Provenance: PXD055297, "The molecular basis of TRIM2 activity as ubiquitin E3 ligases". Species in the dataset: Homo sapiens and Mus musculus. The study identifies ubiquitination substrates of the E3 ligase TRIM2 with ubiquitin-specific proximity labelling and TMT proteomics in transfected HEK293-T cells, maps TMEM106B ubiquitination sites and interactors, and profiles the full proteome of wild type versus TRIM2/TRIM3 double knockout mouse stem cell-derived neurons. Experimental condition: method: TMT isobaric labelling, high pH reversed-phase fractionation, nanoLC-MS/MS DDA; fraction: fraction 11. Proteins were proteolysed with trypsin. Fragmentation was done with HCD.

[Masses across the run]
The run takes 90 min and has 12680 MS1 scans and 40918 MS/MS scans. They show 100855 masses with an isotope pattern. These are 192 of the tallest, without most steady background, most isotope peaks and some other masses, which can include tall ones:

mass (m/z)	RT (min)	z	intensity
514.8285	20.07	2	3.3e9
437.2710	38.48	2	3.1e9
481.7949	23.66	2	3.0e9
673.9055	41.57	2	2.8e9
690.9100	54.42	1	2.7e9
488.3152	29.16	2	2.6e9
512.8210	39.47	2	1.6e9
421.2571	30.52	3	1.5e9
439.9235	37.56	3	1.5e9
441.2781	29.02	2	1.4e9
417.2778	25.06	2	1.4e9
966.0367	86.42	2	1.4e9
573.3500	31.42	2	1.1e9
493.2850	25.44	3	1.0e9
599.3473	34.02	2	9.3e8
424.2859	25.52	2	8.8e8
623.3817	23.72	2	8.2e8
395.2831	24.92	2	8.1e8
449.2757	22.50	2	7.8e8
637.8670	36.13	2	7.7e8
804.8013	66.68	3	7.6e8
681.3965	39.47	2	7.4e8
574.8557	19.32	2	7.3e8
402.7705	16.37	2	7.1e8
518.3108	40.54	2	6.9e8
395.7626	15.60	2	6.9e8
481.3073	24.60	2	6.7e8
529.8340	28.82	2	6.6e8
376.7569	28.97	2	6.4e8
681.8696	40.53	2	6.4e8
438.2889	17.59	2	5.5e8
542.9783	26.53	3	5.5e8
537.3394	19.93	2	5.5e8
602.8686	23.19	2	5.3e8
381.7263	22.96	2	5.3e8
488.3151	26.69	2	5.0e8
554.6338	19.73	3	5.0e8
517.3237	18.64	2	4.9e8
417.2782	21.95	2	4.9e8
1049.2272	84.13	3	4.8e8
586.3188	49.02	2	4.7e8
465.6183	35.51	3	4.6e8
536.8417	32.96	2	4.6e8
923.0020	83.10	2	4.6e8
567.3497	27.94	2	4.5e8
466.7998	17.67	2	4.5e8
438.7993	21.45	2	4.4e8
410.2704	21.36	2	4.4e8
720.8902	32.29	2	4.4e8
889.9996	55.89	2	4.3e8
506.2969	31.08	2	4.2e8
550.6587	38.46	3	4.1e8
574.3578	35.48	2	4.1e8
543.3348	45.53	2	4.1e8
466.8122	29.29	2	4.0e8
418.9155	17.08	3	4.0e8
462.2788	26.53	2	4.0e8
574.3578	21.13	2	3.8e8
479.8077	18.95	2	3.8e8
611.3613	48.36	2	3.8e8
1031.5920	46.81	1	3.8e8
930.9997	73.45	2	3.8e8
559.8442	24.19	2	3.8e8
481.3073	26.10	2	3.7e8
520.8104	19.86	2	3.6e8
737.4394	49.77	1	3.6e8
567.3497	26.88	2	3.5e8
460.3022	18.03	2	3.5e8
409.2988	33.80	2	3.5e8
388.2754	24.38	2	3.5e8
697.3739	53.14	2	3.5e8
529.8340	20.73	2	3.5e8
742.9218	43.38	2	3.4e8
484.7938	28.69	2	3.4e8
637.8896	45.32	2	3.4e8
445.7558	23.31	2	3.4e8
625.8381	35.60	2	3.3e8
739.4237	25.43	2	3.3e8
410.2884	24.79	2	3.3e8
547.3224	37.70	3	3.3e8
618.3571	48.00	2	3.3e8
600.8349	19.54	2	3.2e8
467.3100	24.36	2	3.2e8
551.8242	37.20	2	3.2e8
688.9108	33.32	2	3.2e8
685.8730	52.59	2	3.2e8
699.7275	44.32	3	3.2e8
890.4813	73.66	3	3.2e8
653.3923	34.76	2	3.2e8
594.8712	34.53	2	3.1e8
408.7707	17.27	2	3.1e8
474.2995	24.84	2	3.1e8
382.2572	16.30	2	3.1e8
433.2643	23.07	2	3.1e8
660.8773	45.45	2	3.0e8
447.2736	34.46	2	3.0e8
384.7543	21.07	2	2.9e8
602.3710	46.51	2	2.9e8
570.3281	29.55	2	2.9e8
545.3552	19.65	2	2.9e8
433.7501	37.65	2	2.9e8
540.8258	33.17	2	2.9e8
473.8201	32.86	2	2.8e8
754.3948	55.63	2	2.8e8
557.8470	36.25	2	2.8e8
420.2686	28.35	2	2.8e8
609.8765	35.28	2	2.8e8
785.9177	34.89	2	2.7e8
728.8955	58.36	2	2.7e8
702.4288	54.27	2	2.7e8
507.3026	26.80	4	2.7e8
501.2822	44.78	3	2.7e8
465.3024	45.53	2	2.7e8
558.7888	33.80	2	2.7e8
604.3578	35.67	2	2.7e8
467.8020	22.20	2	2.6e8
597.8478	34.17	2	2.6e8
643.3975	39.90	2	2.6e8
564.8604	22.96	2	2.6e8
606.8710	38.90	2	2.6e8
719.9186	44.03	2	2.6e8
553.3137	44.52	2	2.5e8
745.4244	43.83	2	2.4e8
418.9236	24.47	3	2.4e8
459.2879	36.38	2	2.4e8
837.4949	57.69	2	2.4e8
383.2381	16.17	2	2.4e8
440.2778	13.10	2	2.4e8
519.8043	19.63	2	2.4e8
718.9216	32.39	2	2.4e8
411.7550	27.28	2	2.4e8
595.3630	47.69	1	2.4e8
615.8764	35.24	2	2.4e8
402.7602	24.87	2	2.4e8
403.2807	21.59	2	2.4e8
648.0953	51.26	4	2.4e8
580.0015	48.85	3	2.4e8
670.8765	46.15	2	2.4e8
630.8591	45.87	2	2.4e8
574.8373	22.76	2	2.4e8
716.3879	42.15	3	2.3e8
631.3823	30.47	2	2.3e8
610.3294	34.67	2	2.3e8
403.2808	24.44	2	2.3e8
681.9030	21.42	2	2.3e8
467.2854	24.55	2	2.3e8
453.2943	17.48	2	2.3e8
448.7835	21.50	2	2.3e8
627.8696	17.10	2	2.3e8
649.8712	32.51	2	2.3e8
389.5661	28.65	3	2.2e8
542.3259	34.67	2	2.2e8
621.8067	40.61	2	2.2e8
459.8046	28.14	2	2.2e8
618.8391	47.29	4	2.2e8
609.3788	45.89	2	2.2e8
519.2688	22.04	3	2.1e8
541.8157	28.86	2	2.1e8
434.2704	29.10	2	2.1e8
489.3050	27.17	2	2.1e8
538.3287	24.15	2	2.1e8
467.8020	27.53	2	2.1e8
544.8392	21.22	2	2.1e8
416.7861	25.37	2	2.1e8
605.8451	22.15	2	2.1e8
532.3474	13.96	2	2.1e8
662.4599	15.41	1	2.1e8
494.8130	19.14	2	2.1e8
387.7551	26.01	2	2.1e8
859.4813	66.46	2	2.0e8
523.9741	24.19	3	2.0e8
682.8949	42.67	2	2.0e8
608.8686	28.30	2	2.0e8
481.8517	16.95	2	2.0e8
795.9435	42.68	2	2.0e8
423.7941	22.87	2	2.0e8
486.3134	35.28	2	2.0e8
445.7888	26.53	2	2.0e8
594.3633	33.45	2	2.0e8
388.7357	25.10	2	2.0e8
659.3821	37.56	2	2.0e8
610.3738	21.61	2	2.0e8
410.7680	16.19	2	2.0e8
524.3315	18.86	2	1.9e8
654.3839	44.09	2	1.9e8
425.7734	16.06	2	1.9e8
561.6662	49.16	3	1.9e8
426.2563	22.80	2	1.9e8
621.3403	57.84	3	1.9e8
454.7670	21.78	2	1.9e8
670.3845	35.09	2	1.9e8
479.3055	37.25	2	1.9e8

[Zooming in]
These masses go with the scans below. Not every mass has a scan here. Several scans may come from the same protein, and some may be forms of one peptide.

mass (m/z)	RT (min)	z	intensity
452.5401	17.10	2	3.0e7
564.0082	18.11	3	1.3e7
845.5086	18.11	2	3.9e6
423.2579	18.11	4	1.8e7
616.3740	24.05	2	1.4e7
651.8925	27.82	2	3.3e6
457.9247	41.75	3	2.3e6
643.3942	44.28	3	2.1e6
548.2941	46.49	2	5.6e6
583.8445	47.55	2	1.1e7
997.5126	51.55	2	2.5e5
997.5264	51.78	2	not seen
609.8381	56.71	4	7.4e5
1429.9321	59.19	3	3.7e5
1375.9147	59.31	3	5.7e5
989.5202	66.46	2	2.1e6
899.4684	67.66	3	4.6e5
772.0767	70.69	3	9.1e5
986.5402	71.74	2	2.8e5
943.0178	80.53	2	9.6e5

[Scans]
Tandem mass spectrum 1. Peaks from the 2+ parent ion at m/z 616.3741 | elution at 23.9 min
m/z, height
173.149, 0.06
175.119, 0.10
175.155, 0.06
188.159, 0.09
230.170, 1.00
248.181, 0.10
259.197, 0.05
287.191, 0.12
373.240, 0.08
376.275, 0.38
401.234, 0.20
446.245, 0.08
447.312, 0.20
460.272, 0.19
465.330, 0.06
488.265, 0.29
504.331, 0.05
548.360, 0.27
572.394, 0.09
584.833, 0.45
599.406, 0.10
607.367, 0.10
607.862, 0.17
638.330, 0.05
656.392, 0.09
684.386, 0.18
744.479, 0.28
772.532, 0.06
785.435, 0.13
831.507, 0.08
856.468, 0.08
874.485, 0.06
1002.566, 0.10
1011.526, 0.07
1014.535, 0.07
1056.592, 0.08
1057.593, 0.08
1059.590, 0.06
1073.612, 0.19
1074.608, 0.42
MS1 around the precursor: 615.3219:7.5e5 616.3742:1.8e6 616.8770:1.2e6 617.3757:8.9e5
Explained peaks:
y1 +K[+229.1629]: 376.275
y2 +A: 447.312
y3 +T: 548.360
y5 +PV: 744.479
y6 +S: 831.507
b1 +[+229.1629]-G: 287.191
b2 +N: 401.234
b3 +S: 488.265
b5 +PV: 684.386
b6 +T: 785.435
b7 +A: 856.468
a1: 259.197
a2: 373.240
a3: 460.272
a5: 656.392
precursor-H2O++: 607.367
precursor-NH3++: 607.862
whole tag: 230.170
Shortlist: {"[+229.1629]-GNSPVTAK[+229.1629]": 0.99}

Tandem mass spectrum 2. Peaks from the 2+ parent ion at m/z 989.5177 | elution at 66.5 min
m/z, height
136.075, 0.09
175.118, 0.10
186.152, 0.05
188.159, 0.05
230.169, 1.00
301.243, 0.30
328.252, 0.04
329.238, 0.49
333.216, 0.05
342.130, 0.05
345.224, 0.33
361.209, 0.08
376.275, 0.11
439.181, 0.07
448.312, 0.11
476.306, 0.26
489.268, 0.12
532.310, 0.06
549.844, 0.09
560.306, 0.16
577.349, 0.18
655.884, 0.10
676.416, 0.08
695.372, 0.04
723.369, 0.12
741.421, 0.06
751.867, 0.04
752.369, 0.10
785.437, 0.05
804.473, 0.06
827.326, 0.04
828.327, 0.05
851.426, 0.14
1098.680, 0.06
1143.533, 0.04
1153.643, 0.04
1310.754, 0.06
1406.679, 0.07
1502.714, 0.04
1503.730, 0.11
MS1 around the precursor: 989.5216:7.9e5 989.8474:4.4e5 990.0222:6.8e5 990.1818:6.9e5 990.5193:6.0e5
Explained peaks:
y1 +K[+229.1629]: 376.275
y3 +SN: 577.349
y4 +V: 676.416
y5 +Q: 804.473
y11: 1502.714
y11++: 751.867
b1 +[+229.1629]-V: 329.238
b2 +F: 476.306
b5 +PPD: 785.437
a1: 301.243
a2: 448.312
PDE internal: 342.130
PPDE internal: 439.181
whole tag: 230.169
Shortlist: {"[+229.1629]-VFPPDEMEQVSNK[+229.1629]": 0.99}

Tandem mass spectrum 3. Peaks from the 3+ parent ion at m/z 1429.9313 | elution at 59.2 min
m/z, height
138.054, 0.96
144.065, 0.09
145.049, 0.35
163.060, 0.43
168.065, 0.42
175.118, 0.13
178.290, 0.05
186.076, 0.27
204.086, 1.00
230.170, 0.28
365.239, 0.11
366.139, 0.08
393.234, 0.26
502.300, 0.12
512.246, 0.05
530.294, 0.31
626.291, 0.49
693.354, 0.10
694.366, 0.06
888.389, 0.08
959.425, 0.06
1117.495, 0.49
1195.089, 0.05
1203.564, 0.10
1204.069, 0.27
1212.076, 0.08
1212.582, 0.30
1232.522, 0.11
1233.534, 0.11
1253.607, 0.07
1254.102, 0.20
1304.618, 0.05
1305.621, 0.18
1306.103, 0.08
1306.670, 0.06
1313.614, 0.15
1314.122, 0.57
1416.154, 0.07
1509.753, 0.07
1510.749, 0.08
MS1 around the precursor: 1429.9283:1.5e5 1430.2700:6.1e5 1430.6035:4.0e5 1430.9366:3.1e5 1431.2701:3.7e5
Explained peaks:
y1 +R: 175.118
y4 +SYS: 512.246
y5 +N: 626.291
y7 +FD: 888.389
y8 +A: 959.425
y10 +GT: 1117.495
y11 +D: 1232.522
b1 +[+229.1629]-Y: 393.234
b2 +H: 530.294
b3 +Y: 693.354
b9: 1306.670
a1: 365.239
a2: 502.300
HexNAc fragment: 138.054
HexNAc fragment: 144.065
HexNAc-2H2O: 168.065
HexNAc-H2O: 186.076
HexNAc: 204.086
HexHexNAc: 366.139
Y0++: 1212.076
Y1++: 1313.614
whole tag: 230.170
y11 iso1: 1233.534
Shortlist: {"[+229.1629]-YHYN[+1864.6342]GTLLDGTAFDNSYSR": 0.90}

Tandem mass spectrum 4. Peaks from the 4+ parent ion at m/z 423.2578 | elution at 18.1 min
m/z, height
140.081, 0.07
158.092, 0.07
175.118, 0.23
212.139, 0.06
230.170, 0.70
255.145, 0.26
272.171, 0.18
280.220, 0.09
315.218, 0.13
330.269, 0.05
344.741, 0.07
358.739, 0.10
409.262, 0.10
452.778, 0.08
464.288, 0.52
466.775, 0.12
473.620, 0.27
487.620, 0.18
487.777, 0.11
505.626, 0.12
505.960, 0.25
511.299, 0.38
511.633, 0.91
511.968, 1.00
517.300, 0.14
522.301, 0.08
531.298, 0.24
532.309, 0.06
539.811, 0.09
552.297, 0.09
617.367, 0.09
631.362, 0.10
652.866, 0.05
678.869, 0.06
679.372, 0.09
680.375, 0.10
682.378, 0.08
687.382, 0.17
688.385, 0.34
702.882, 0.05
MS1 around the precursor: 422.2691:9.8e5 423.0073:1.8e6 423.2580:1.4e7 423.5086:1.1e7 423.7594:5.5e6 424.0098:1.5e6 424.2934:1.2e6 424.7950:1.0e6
Explained peaks:
y1 +R: 175.118
y2 +P: 272.171
y3++ +K[+229.1629]: 315.218
y6++ +ESE: 487.777
y7++ +E: 552.297
b2++ +[+229.1629]-K[+229.1629]E: 358.739
b4++ +ES: 466.775
b5++ +E: 531.298
b6+++ +K[+229.1629]: 473.620
y1-NH3: 158.092
y2-NH3: 255.145
whole tag: 230.170
Shortlist: {"[+229.1629]-K[+229.1629]EESEK[+229.1629]PR": 0.99}

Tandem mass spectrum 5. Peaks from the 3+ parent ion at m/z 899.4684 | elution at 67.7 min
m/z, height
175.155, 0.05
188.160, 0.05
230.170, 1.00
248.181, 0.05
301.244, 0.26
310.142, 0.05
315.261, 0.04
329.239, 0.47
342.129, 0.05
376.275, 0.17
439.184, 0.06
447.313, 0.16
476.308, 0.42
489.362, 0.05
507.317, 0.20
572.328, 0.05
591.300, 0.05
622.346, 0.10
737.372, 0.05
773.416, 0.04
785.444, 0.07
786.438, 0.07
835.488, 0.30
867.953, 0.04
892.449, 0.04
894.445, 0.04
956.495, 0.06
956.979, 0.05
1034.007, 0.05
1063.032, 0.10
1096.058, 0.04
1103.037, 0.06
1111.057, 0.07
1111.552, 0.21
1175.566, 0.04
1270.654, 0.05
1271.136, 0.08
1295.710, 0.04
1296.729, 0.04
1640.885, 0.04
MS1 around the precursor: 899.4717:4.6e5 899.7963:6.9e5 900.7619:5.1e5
Relative to scan 2, this peptide measures about 718.36 Da heavier. The peaks in common include that scan's b1, b2, b5 and y1. Moved by the same mass, divided by the ion's charge: scan 2's y3 to 1295.710 (y7 here), y11++ to 1111.057 (y15++ here).
Explained peaks:
y1 +K[+229.1629]: 376.275
y2 +M: 507.317
y3 +D: 622.346
y4 +D: 737.372
y7 +SNK[+229.1629]: 1295.710
y12++: 956.495
y15++ +PPD: 1111.057
b1 +[+229.1629]-V: 329.239
b2 +F: 476.308
b5 +PPD: 785.444
y16-H2O++: 1175.566
a1: 301.244
PPD internal: 310.142
PDE internal: 342.129
PPDE internal: 439.184
whole tag: 230.170
Shortlist: {"[+229.1629]-VFPPDEMEQVSNK[+229.1629]DDMK[+229.1629]": 0.99}

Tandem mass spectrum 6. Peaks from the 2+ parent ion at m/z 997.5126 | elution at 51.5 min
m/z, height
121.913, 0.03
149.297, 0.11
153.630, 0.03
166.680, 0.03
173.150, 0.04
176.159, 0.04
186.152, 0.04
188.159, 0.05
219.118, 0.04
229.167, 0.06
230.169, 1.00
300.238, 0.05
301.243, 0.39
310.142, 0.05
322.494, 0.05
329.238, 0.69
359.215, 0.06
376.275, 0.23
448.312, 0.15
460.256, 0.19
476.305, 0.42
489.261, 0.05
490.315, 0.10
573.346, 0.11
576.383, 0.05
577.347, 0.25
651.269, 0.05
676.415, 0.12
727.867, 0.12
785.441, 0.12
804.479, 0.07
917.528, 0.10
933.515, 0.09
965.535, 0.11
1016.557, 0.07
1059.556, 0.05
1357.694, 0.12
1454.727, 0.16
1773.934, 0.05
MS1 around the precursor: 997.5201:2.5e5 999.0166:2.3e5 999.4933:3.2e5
Against scan 2, this peptide measures about 15.99 Da heavier. Recurring here: scan 2's b1, b2, b5, y1, y3, y4 and y5.
Explained peaks:
y1 +K[+229.1629]: 376.275
y2 +N: 490.315
y3 +S: 577.347
y4 +V: 676.415
y5 +Q: 804.479
y6 +E: 933.515
b1 +[+229.1629]-V: 329.238
b2 +F: 476.305
b5 +PPD: 785.441
y7-CH4SO: 1016.557
y11-CH4SO: 1454.727
a1: 301.243
a2: 448.312
whole tag: 230.169
Shortlist: {"[+229.1629]-VFPPDEM[+15.9949]EQVSNK[+229.1629]": 0.90}

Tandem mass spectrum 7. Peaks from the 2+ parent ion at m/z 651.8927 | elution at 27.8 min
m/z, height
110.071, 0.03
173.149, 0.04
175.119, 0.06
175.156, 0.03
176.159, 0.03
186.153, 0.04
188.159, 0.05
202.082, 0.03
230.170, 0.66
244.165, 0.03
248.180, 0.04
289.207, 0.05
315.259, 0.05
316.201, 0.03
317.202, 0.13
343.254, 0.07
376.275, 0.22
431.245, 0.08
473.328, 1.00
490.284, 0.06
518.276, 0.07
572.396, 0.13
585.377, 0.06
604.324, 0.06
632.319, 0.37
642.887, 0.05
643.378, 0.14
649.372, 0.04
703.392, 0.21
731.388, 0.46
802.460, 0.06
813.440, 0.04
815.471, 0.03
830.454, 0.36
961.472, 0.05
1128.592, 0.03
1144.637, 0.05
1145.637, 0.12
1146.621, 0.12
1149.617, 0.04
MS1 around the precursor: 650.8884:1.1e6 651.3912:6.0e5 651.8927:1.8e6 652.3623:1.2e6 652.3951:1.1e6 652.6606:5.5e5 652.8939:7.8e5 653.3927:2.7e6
Explained peaks:
y1 +K[+229.1629]: 376.275
y2 +P: 473.328
y3 +V: 572.396
b1 +[+229.1629]-S: 317.202
b2 +N: 431.245
b3 +S: 518.276
b4 +N: 632.319
b5 +V: 731.388
b6 +V: 830.454
a1: 289.207
a3: 490.284
a4: 604.324
a5: 703.392
a6: 802.460
precursor-H2O++: 642.887
precursor-NH3++: 643.378
NS internal: 202.082
whole tag: 230.170
Shortlist: {"[+229.1629]-SNSNVVPK[+229.1629]": 0.99}

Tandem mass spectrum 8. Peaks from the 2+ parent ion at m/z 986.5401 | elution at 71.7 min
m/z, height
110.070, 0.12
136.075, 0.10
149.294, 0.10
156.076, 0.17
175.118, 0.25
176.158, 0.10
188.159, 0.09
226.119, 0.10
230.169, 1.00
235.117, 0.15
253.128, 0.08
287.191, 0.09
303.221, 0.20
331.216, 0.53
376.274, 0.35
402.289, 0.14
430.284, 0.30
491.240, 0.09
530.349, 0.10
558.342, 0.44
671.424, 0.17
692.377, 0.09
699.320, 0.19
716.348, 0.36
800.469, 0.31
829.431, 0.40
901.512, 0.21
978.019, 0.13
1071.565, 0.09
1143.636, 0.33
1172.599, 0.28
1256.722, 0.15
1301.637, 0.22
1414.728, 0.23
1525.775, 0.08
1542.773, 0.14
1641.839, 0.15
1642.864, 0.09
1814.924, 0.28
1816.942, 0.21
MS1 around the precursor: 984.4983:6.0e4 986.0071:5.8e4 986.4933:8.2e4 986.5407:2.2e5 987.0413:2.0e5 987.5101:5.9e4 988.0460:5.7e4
Explained peaks:
y1 +R: 175.118
y4 +GC[+57.0215]V: 491.240
y6 +PQ: 716.348
y7 +L: 829.431
y9 +LE: 1071.565
y10 +T: 1172.599
y11 +E: 1301.637
y12 +L: 1414.728
y13 +Q: 1542.773
y14 +V: 1641.839
b1 +[+229.1629]-T: 331.216
b2 +V: 430.284
b3 +Q: 558.342
b4 +L: 671.424
b5 +E: 800.469
b6 +T: 901.512
b8 +LE: 1143.636
b9 +L: 1256.722
y6-NH3: 699.320
y13-NH3: 1525.775
a1: 303.221
a2: 402.289
a3: 530.349
precursor-NH3++: 978.019
PQ internal: 226.119
whole tag: 230.169
Shortlist: {"[+229.1629]-TVQLETLELPQGC[+57.0215]VR": 0.99}

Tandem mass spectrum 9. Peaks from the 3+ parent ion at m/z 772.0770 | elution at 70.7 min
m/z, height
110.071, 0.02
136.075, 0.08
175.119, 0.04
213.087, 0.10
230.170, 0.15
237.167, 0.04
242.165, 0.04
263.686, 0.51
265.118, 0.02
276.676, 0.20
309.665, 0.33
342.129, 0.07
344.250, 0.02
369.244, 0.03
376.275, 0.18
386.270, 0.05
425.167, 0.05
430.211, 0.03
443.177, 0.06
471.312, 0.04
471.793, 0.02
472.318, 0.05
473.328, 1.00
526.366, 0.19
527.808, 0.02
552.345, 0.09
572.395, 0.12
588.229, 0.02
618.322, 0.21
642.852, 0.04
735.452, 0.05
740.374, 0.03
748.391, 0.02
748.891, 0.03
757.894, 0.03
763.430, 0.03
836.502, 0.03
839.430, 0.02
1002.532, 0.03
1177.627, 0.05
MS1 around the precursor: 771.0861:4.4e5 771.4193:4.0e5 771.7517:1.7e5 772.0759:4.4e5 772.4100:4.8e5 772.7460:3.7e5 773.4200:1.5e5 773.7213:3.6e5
Explained peaks: no ion series assigned
Shortlist: unidentified

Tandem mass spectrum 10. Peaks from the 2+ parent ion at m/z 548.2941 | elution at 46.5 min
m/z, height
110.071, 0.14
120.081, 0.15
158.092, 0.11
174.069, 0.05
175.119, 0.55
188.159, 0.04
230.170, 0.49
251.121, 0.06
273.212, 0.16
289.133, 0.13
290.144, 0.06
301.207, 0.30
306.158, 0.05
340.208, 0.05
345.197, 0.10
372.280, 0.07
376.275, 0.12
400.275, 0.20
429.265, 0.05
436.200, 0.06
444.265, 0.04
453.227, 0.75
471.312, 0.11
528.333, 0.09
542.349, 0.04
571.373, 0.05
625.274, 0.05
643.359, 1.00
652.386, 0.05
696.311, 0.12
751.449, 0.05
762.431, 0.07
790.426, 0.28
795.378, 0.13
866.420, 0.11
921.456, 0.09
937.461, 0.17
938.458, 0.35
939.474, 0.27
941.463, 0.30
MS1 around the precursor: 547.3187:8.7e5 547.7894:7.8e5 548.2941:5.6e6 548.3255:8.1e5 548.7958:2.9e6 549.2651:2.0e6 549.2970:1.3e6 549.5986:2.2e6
Explained peaks:
y1 +R: 175.119
y2 +M: 306.158
y3 +F: 453.227
y5 +GD: 625.274
y6 +A: 696.311
y7 +V: 795.378
b1 +[+229.1629]-A: 301.207
b2 +V: 400.275
b3 +A: 471.312
b4 +G: 528.333
b5 +D: 643.359
b6 +F: 790.426
y1-NH3: 158.092
y2-NH3: 289.133
y3-NH3: 436.200
a1: 273.212
a2: 372.280
a6: 762.431
Imm-F: 120.081
whole tag: 230.170
Shortlist: {"[+229.1629]-AVAGDFMR": 0.99}

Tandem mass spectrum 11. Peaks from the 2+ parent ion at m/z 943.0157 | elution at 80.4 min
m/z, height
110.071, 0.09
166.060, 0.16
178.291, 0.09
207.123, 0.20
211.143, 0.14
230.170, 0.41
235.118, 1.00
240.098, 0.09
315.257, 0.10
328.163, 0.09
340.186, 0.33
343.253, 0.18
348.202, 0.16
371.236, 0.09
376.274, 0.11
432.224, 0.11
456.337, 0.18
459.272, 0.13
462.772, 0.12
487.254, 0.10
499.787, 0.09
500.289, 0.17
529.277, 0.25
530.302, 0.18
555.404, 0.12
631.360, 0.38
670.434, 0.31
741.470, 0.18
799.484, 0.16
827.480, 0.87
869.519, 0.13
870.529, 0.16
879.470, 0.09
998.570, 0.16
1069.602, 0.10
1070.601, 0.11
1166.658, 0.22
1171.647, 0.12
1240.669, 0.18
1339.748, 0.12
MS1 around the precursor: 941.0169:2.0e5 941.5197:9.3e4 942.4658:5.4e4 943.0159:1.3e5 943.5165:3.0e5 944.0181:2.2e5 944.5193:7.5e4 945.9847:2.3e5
Explained peaks:
y3 +HIY: 432.224
y4 +P: 529.277
b1 +[+229.1629]-I: 343.253
b2 +I: 456.337
b3 +V: 555.404
b4 +D: 670.434
b5 +A: 741.470
b6 +Q: 869.519
b7 +E: 998.570
b8 +A: 1069.602
b10-NH3: 1240.669
a1: 315.257
PHI internal: 348.202
Imm-H: 110.071
whole tag: 230.170
b8 iso1: 1070.601
Shortlist: {"[+229.1629]-IIVDAQEATSVPHIY": 0.99}

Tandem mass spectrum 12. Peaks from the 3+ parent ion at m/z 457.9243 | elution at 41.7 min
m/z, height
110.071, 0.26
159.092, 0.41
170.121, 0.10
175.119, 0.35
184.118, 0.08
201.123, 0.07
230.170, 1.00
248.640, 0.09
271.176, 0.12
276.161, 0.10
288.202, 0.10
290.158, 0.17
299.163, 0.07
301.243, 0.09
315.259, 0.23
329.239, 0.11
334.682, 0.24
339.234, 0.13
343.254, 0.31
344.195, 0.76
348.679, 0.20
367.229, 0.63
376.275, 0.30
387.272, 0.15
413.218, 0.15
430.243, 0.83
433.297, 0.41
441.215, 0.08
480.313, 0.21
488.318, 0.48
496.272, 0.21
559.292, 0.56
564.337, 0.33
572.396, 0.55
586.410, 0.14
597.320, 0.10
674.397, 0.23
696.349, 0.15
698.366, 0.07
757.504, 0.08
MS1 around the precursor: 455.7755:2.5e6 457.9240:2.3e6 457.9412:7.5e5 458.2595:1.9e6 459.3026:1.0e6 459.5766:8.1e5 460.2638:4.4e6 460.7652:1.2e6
Explained peaks:
y1 +R: 175.119
y2 +L: 288.202
y3 +V: 387.272
y4 +T: 488.318
y5 +W: 674.397
b1 +[+229.1629]-H: 367.229
b1++: 184.118
b2 +E: 496.272
b2++: 248.640
b3 +T: 597.320
b3++: 299.163
b4 +T: 698.366
y2-NH3: 271.176
b3-H2O++: 290.158
a1: 339.234
TV internal: 201.123
Imm-H: 110.071
Imm-W: 159.092
whole tag: 230.170
Shortlist: {"[+229.1629]-HETTWTVLR": 0.99}

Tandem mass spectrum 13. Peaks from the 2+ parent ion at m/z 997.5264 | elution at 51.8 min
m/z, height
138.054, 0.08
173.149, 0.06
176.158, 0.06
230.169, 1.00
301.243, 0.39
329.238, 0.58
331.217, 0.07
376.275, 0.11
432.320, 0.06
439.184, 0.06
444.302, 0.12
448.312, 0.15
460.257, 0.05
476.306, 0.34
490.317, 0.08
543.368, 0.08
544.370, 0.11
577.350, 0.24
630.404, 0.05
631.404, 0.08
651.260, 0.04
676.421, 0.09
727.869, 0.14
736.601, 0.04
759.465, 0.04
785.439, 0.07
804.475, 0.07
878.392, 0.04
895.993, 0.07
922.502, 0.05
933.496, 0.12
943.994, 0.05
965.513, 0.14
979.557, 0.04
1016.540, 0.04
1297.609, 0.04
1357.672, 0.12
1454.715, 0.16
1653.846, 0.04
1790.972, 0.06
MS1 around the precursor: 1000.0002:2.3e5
The same precursor as scan 6 and at about the same time. Recurring here: scan 6's b1, b2, b5, y1, y2, y3, y4 and y5.
Explained peaks:
y1 +K[+229.1629]: 376.275
y2 +N: 490.317
y3 +S: 577.350
y4 +V: 676.421
y5 +Q: 804.475
b1 +[+229.1629]-V: 329.238
b2 +F: 476.306
b5 +PPD: 785.439
y10-CH4SO: 1357.672
a1: 301.243
a2: 448.312
precursor-CH4SO++: 965.513
PPDE internal: 439.184
whole tag: 230.169
Shortlist: {"[+229.1629]-VFPPDEM[+15.9949]EQVSNK[+229.1629]": 0.90}

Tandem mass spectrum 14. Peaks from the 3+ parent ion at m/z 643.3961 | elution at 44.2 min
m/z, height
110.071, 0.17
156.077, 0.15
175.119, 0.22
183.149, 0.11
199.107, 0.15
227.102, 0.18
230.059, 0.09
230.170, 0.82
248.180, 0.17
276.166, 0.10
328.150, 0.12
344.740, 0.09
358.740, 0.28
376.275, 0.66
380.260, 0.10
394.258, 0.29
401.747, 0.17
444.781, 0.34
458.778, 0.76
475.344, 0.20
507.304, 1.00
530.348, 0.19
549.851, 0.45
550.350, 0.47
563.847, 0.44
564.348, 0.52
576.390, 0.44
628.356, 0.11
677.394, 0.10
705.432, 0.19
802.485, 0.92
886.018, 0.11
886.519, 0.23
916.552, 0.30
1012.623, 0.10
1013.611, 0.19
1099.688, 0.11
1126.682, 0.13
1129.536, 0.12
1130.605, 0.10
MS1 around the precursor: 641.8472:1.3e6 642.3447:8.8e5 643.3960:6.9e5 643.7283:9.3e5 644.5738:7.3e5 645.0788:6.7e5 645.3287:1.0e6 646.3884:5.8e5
Explained peaks:
y1 +K[+229.1629]: 376.275
y2 +V: 475.344
y3 +T: 576.390
y4 +E: 705.432
y5 +P: 802.485
y5++: 401.747
y7 +PL: 1012.623
b2++ +[+229.1629]-K[+229.1629]E: 358.740
b3++ +A: 394.258
b4 +E: 916.552
b4++: 458.778
b5 +P: 1013.611
b5++: 507.304
b6 +L: 1126.682
b6++: 563.847
EP-CO internal: 199.107
EP internal: 227.102
PET internal: 328.150
whole tag: 230.170
b6++ iso1: 564.348
Shortlist: {"[+229.1629]-K[+229.1629]EAEPLPETVK[+229.1629]": 0.50, "[+229.1629]-K[+229.1629]EAEPIPETVK[+229.1629]": 0.50}
Mass alone cannot separate the I and L versions.

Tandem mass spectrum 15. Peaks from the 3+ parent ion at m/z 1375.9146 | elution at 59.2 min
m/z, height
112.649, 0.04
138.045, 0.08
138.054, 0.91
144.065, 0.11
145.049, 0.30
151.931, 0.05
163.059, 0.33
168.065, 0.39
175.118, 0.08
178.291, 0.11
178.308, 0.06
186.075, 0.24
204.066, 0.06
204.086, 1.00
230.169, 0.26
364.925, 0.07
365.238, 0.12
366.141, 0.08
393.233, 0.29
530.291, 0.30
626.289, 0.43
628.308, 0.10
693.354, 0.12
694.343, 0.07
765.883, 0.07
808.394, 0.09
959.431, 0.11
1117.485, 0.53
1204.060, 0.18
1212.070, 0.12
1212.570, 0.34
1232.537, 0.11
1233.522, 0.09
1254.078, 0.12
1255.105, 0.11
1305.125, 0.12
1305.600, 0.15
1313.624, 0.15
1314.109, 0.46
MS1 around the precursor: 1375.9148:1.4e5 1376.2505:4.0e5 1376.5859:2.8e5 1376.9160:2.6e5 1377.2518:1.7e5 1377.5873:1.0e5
Explained peaks:
y1 +R: 175.118
y5: 626.289
y8 +AFD: 959.431
y10 +GT: 1117.485
b1 +[+229.1629]-Y: 393.233
b2 +H: 530.291
b3 +Y: 693.354
a1: 365.238
HexNAc fragment: 138.054
HexNAc fragment: 144.065
HexNAc-2H2O: 168.065
HexNAc-H2O: 186.075
HexNAc: 204.086
HexHexNAc: 366.141
Y0+++: 808.394
Y0++: 1212.070
Y1++: 1313.624
whole tag: 230.169
Y0++ iso1: 1212.570
Shortlist: {"[+229.1629]-YHYN[+1702.5813]GTLLDGTAFDNSYSR": 0.90}

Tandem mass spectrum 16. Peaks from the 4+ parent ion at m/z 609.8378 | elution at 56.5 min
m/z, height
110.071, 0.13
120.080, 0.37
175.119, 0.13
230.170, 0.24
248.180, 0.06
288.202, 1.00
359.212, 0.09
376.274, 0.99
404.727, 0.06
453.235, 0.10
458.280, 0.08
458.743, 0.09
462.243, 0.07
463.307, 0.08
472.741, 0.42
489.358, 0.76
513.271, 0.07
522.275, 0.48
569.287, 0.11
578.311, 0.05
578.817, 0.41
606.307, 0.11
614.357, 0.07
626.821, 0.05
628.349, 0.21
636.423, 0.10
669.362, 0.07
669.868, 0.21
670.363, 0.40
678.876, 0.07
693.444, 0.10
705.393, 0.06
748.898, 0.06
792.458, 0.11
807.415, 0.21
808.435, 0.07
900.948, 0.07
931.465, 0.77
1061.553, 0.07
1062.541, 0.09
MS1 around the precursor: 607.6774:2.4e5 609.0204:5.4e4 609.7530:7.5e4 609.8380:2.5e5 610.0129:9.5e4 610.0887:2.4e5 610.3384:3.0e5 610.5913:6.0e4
Explained peaks:
y1 +K[+229.1629]: 376.274
y2 +I: 489.358
y3 +F: 636.423
y4 +G: 693.444
b1 +[+229.1629]-E: 359.212
b2 +V: 458.280
b4 +PD: 670.363
b5 +H: 807.415
b6++ +H: 472.741
b7++ +V: 522.275
b8++ +L: 578.817
b9++ +V: 628.349
b10++ +T: 678.876
b15++: 900.948
b7-H2O++: 513.271
b10-H2O++: 669.868
b11-H2O++: 705.393
b12-H2O++: 748.898
Imm-H: 110.071
Imm-F: 120.080
whole tag: 230.170
Shortlist: {"[+229.1629]-EVPDHHVLVTASNDGFIK[+229.1629]": 0.99}

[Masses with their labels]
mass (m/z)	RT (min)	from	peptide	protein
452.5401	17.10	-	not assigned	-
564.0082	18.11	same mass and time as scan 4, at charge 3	[+229.1629]-K[+229.1629]EESEK[+229.1629]PR	Cbx1
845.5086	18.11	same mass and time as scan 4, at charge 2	[+229.1629]-K[+229.1629]EESEK[+229.1629]PR	Cbx1
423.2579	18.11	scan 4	[+229.1629]-K[+229.1629]EESEK[+229.1629]PR	Cbx1
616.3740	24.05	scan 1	[+229.1629]-GNSPVTAK[+229.1629]	Pak1ip1
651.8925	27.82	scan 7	[+229.1629]-SNSNVVPK[+229.1629]	Armcx4
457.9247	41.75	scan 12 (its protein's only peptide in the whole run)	[+229.1629]-HETTWTVLR	Rhot1 (rests on one peptide)
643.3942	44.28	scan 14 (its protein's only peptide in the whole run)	[+229.1629]-K[+229.1629]EAEPLPETVK[+229.1629] (I or L uncertain)	Med6 (rests on one peptide)
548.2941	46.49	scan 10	[+229.1629]-AVAGDFMR	Fkbp10
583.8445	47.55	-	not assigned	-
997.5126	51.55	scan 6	[+229.1629]-VFPPDEM[+15.9949]EQVSNK[+229.1629]	Mtch1
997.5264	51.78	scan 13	[+229.1629]-VFPPDEM[+15.9949]EQVSNK[+229.1629]	Mtch1
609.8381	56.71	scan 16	[+229.1629]-EVPDHHVLVTASNDGFIK[+229.1629]	Pak1ip1
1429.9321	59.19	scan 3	[+229.1629]-YHYN[+1864.6342]GTLLDGTAFDNSYSR	Fkbp10
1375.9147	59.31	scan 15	[+229.1629]-YHYN[+1702.5813]GTLLDGTAFDNSYSR	Fkbp10
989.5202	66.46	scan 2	[+229.1629]-VFPPDEMEQVSNK[+229.1629]	Mtch1
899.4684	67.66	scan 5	[+229.1629]-VFPPDEMEQVSNK[+229.1629]DDMK[+229.1629]	Mtch1
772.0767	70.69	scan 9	not assigned	-
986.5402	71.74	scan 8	[+229.1629]-TVQLETLELPQGC[+57.0215]VR	Fkbp10
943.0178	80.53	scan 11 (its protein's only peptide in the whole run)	[+229.1629]-IIVDAQEATSVPHIY	Txnrd2 (rests on one peptide)

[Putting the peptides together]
- Scans 1 and 16: 2 peptides of p21-activated protein kinase-interacting protein 1 (Pak1ip1, Q9DCE5). These scans cover residues 255-272 and 359-366 of its 382 residues.
- Scans 2, 5, 6 and 13: 2 peptides of Mitochondrial carrier homolog 1 (Mtch1, Q791T5). These scans cover residues 172-188 of its 389 residues.
- Scans 3, 8, 10 and 15: 3 peptides of Peptidyl-prolyl cis-trans isomerase FKBP10 (Fkbp10, Q61576). These scans cover residues 178-196, 266-280 and 282-289 of its 581 residues.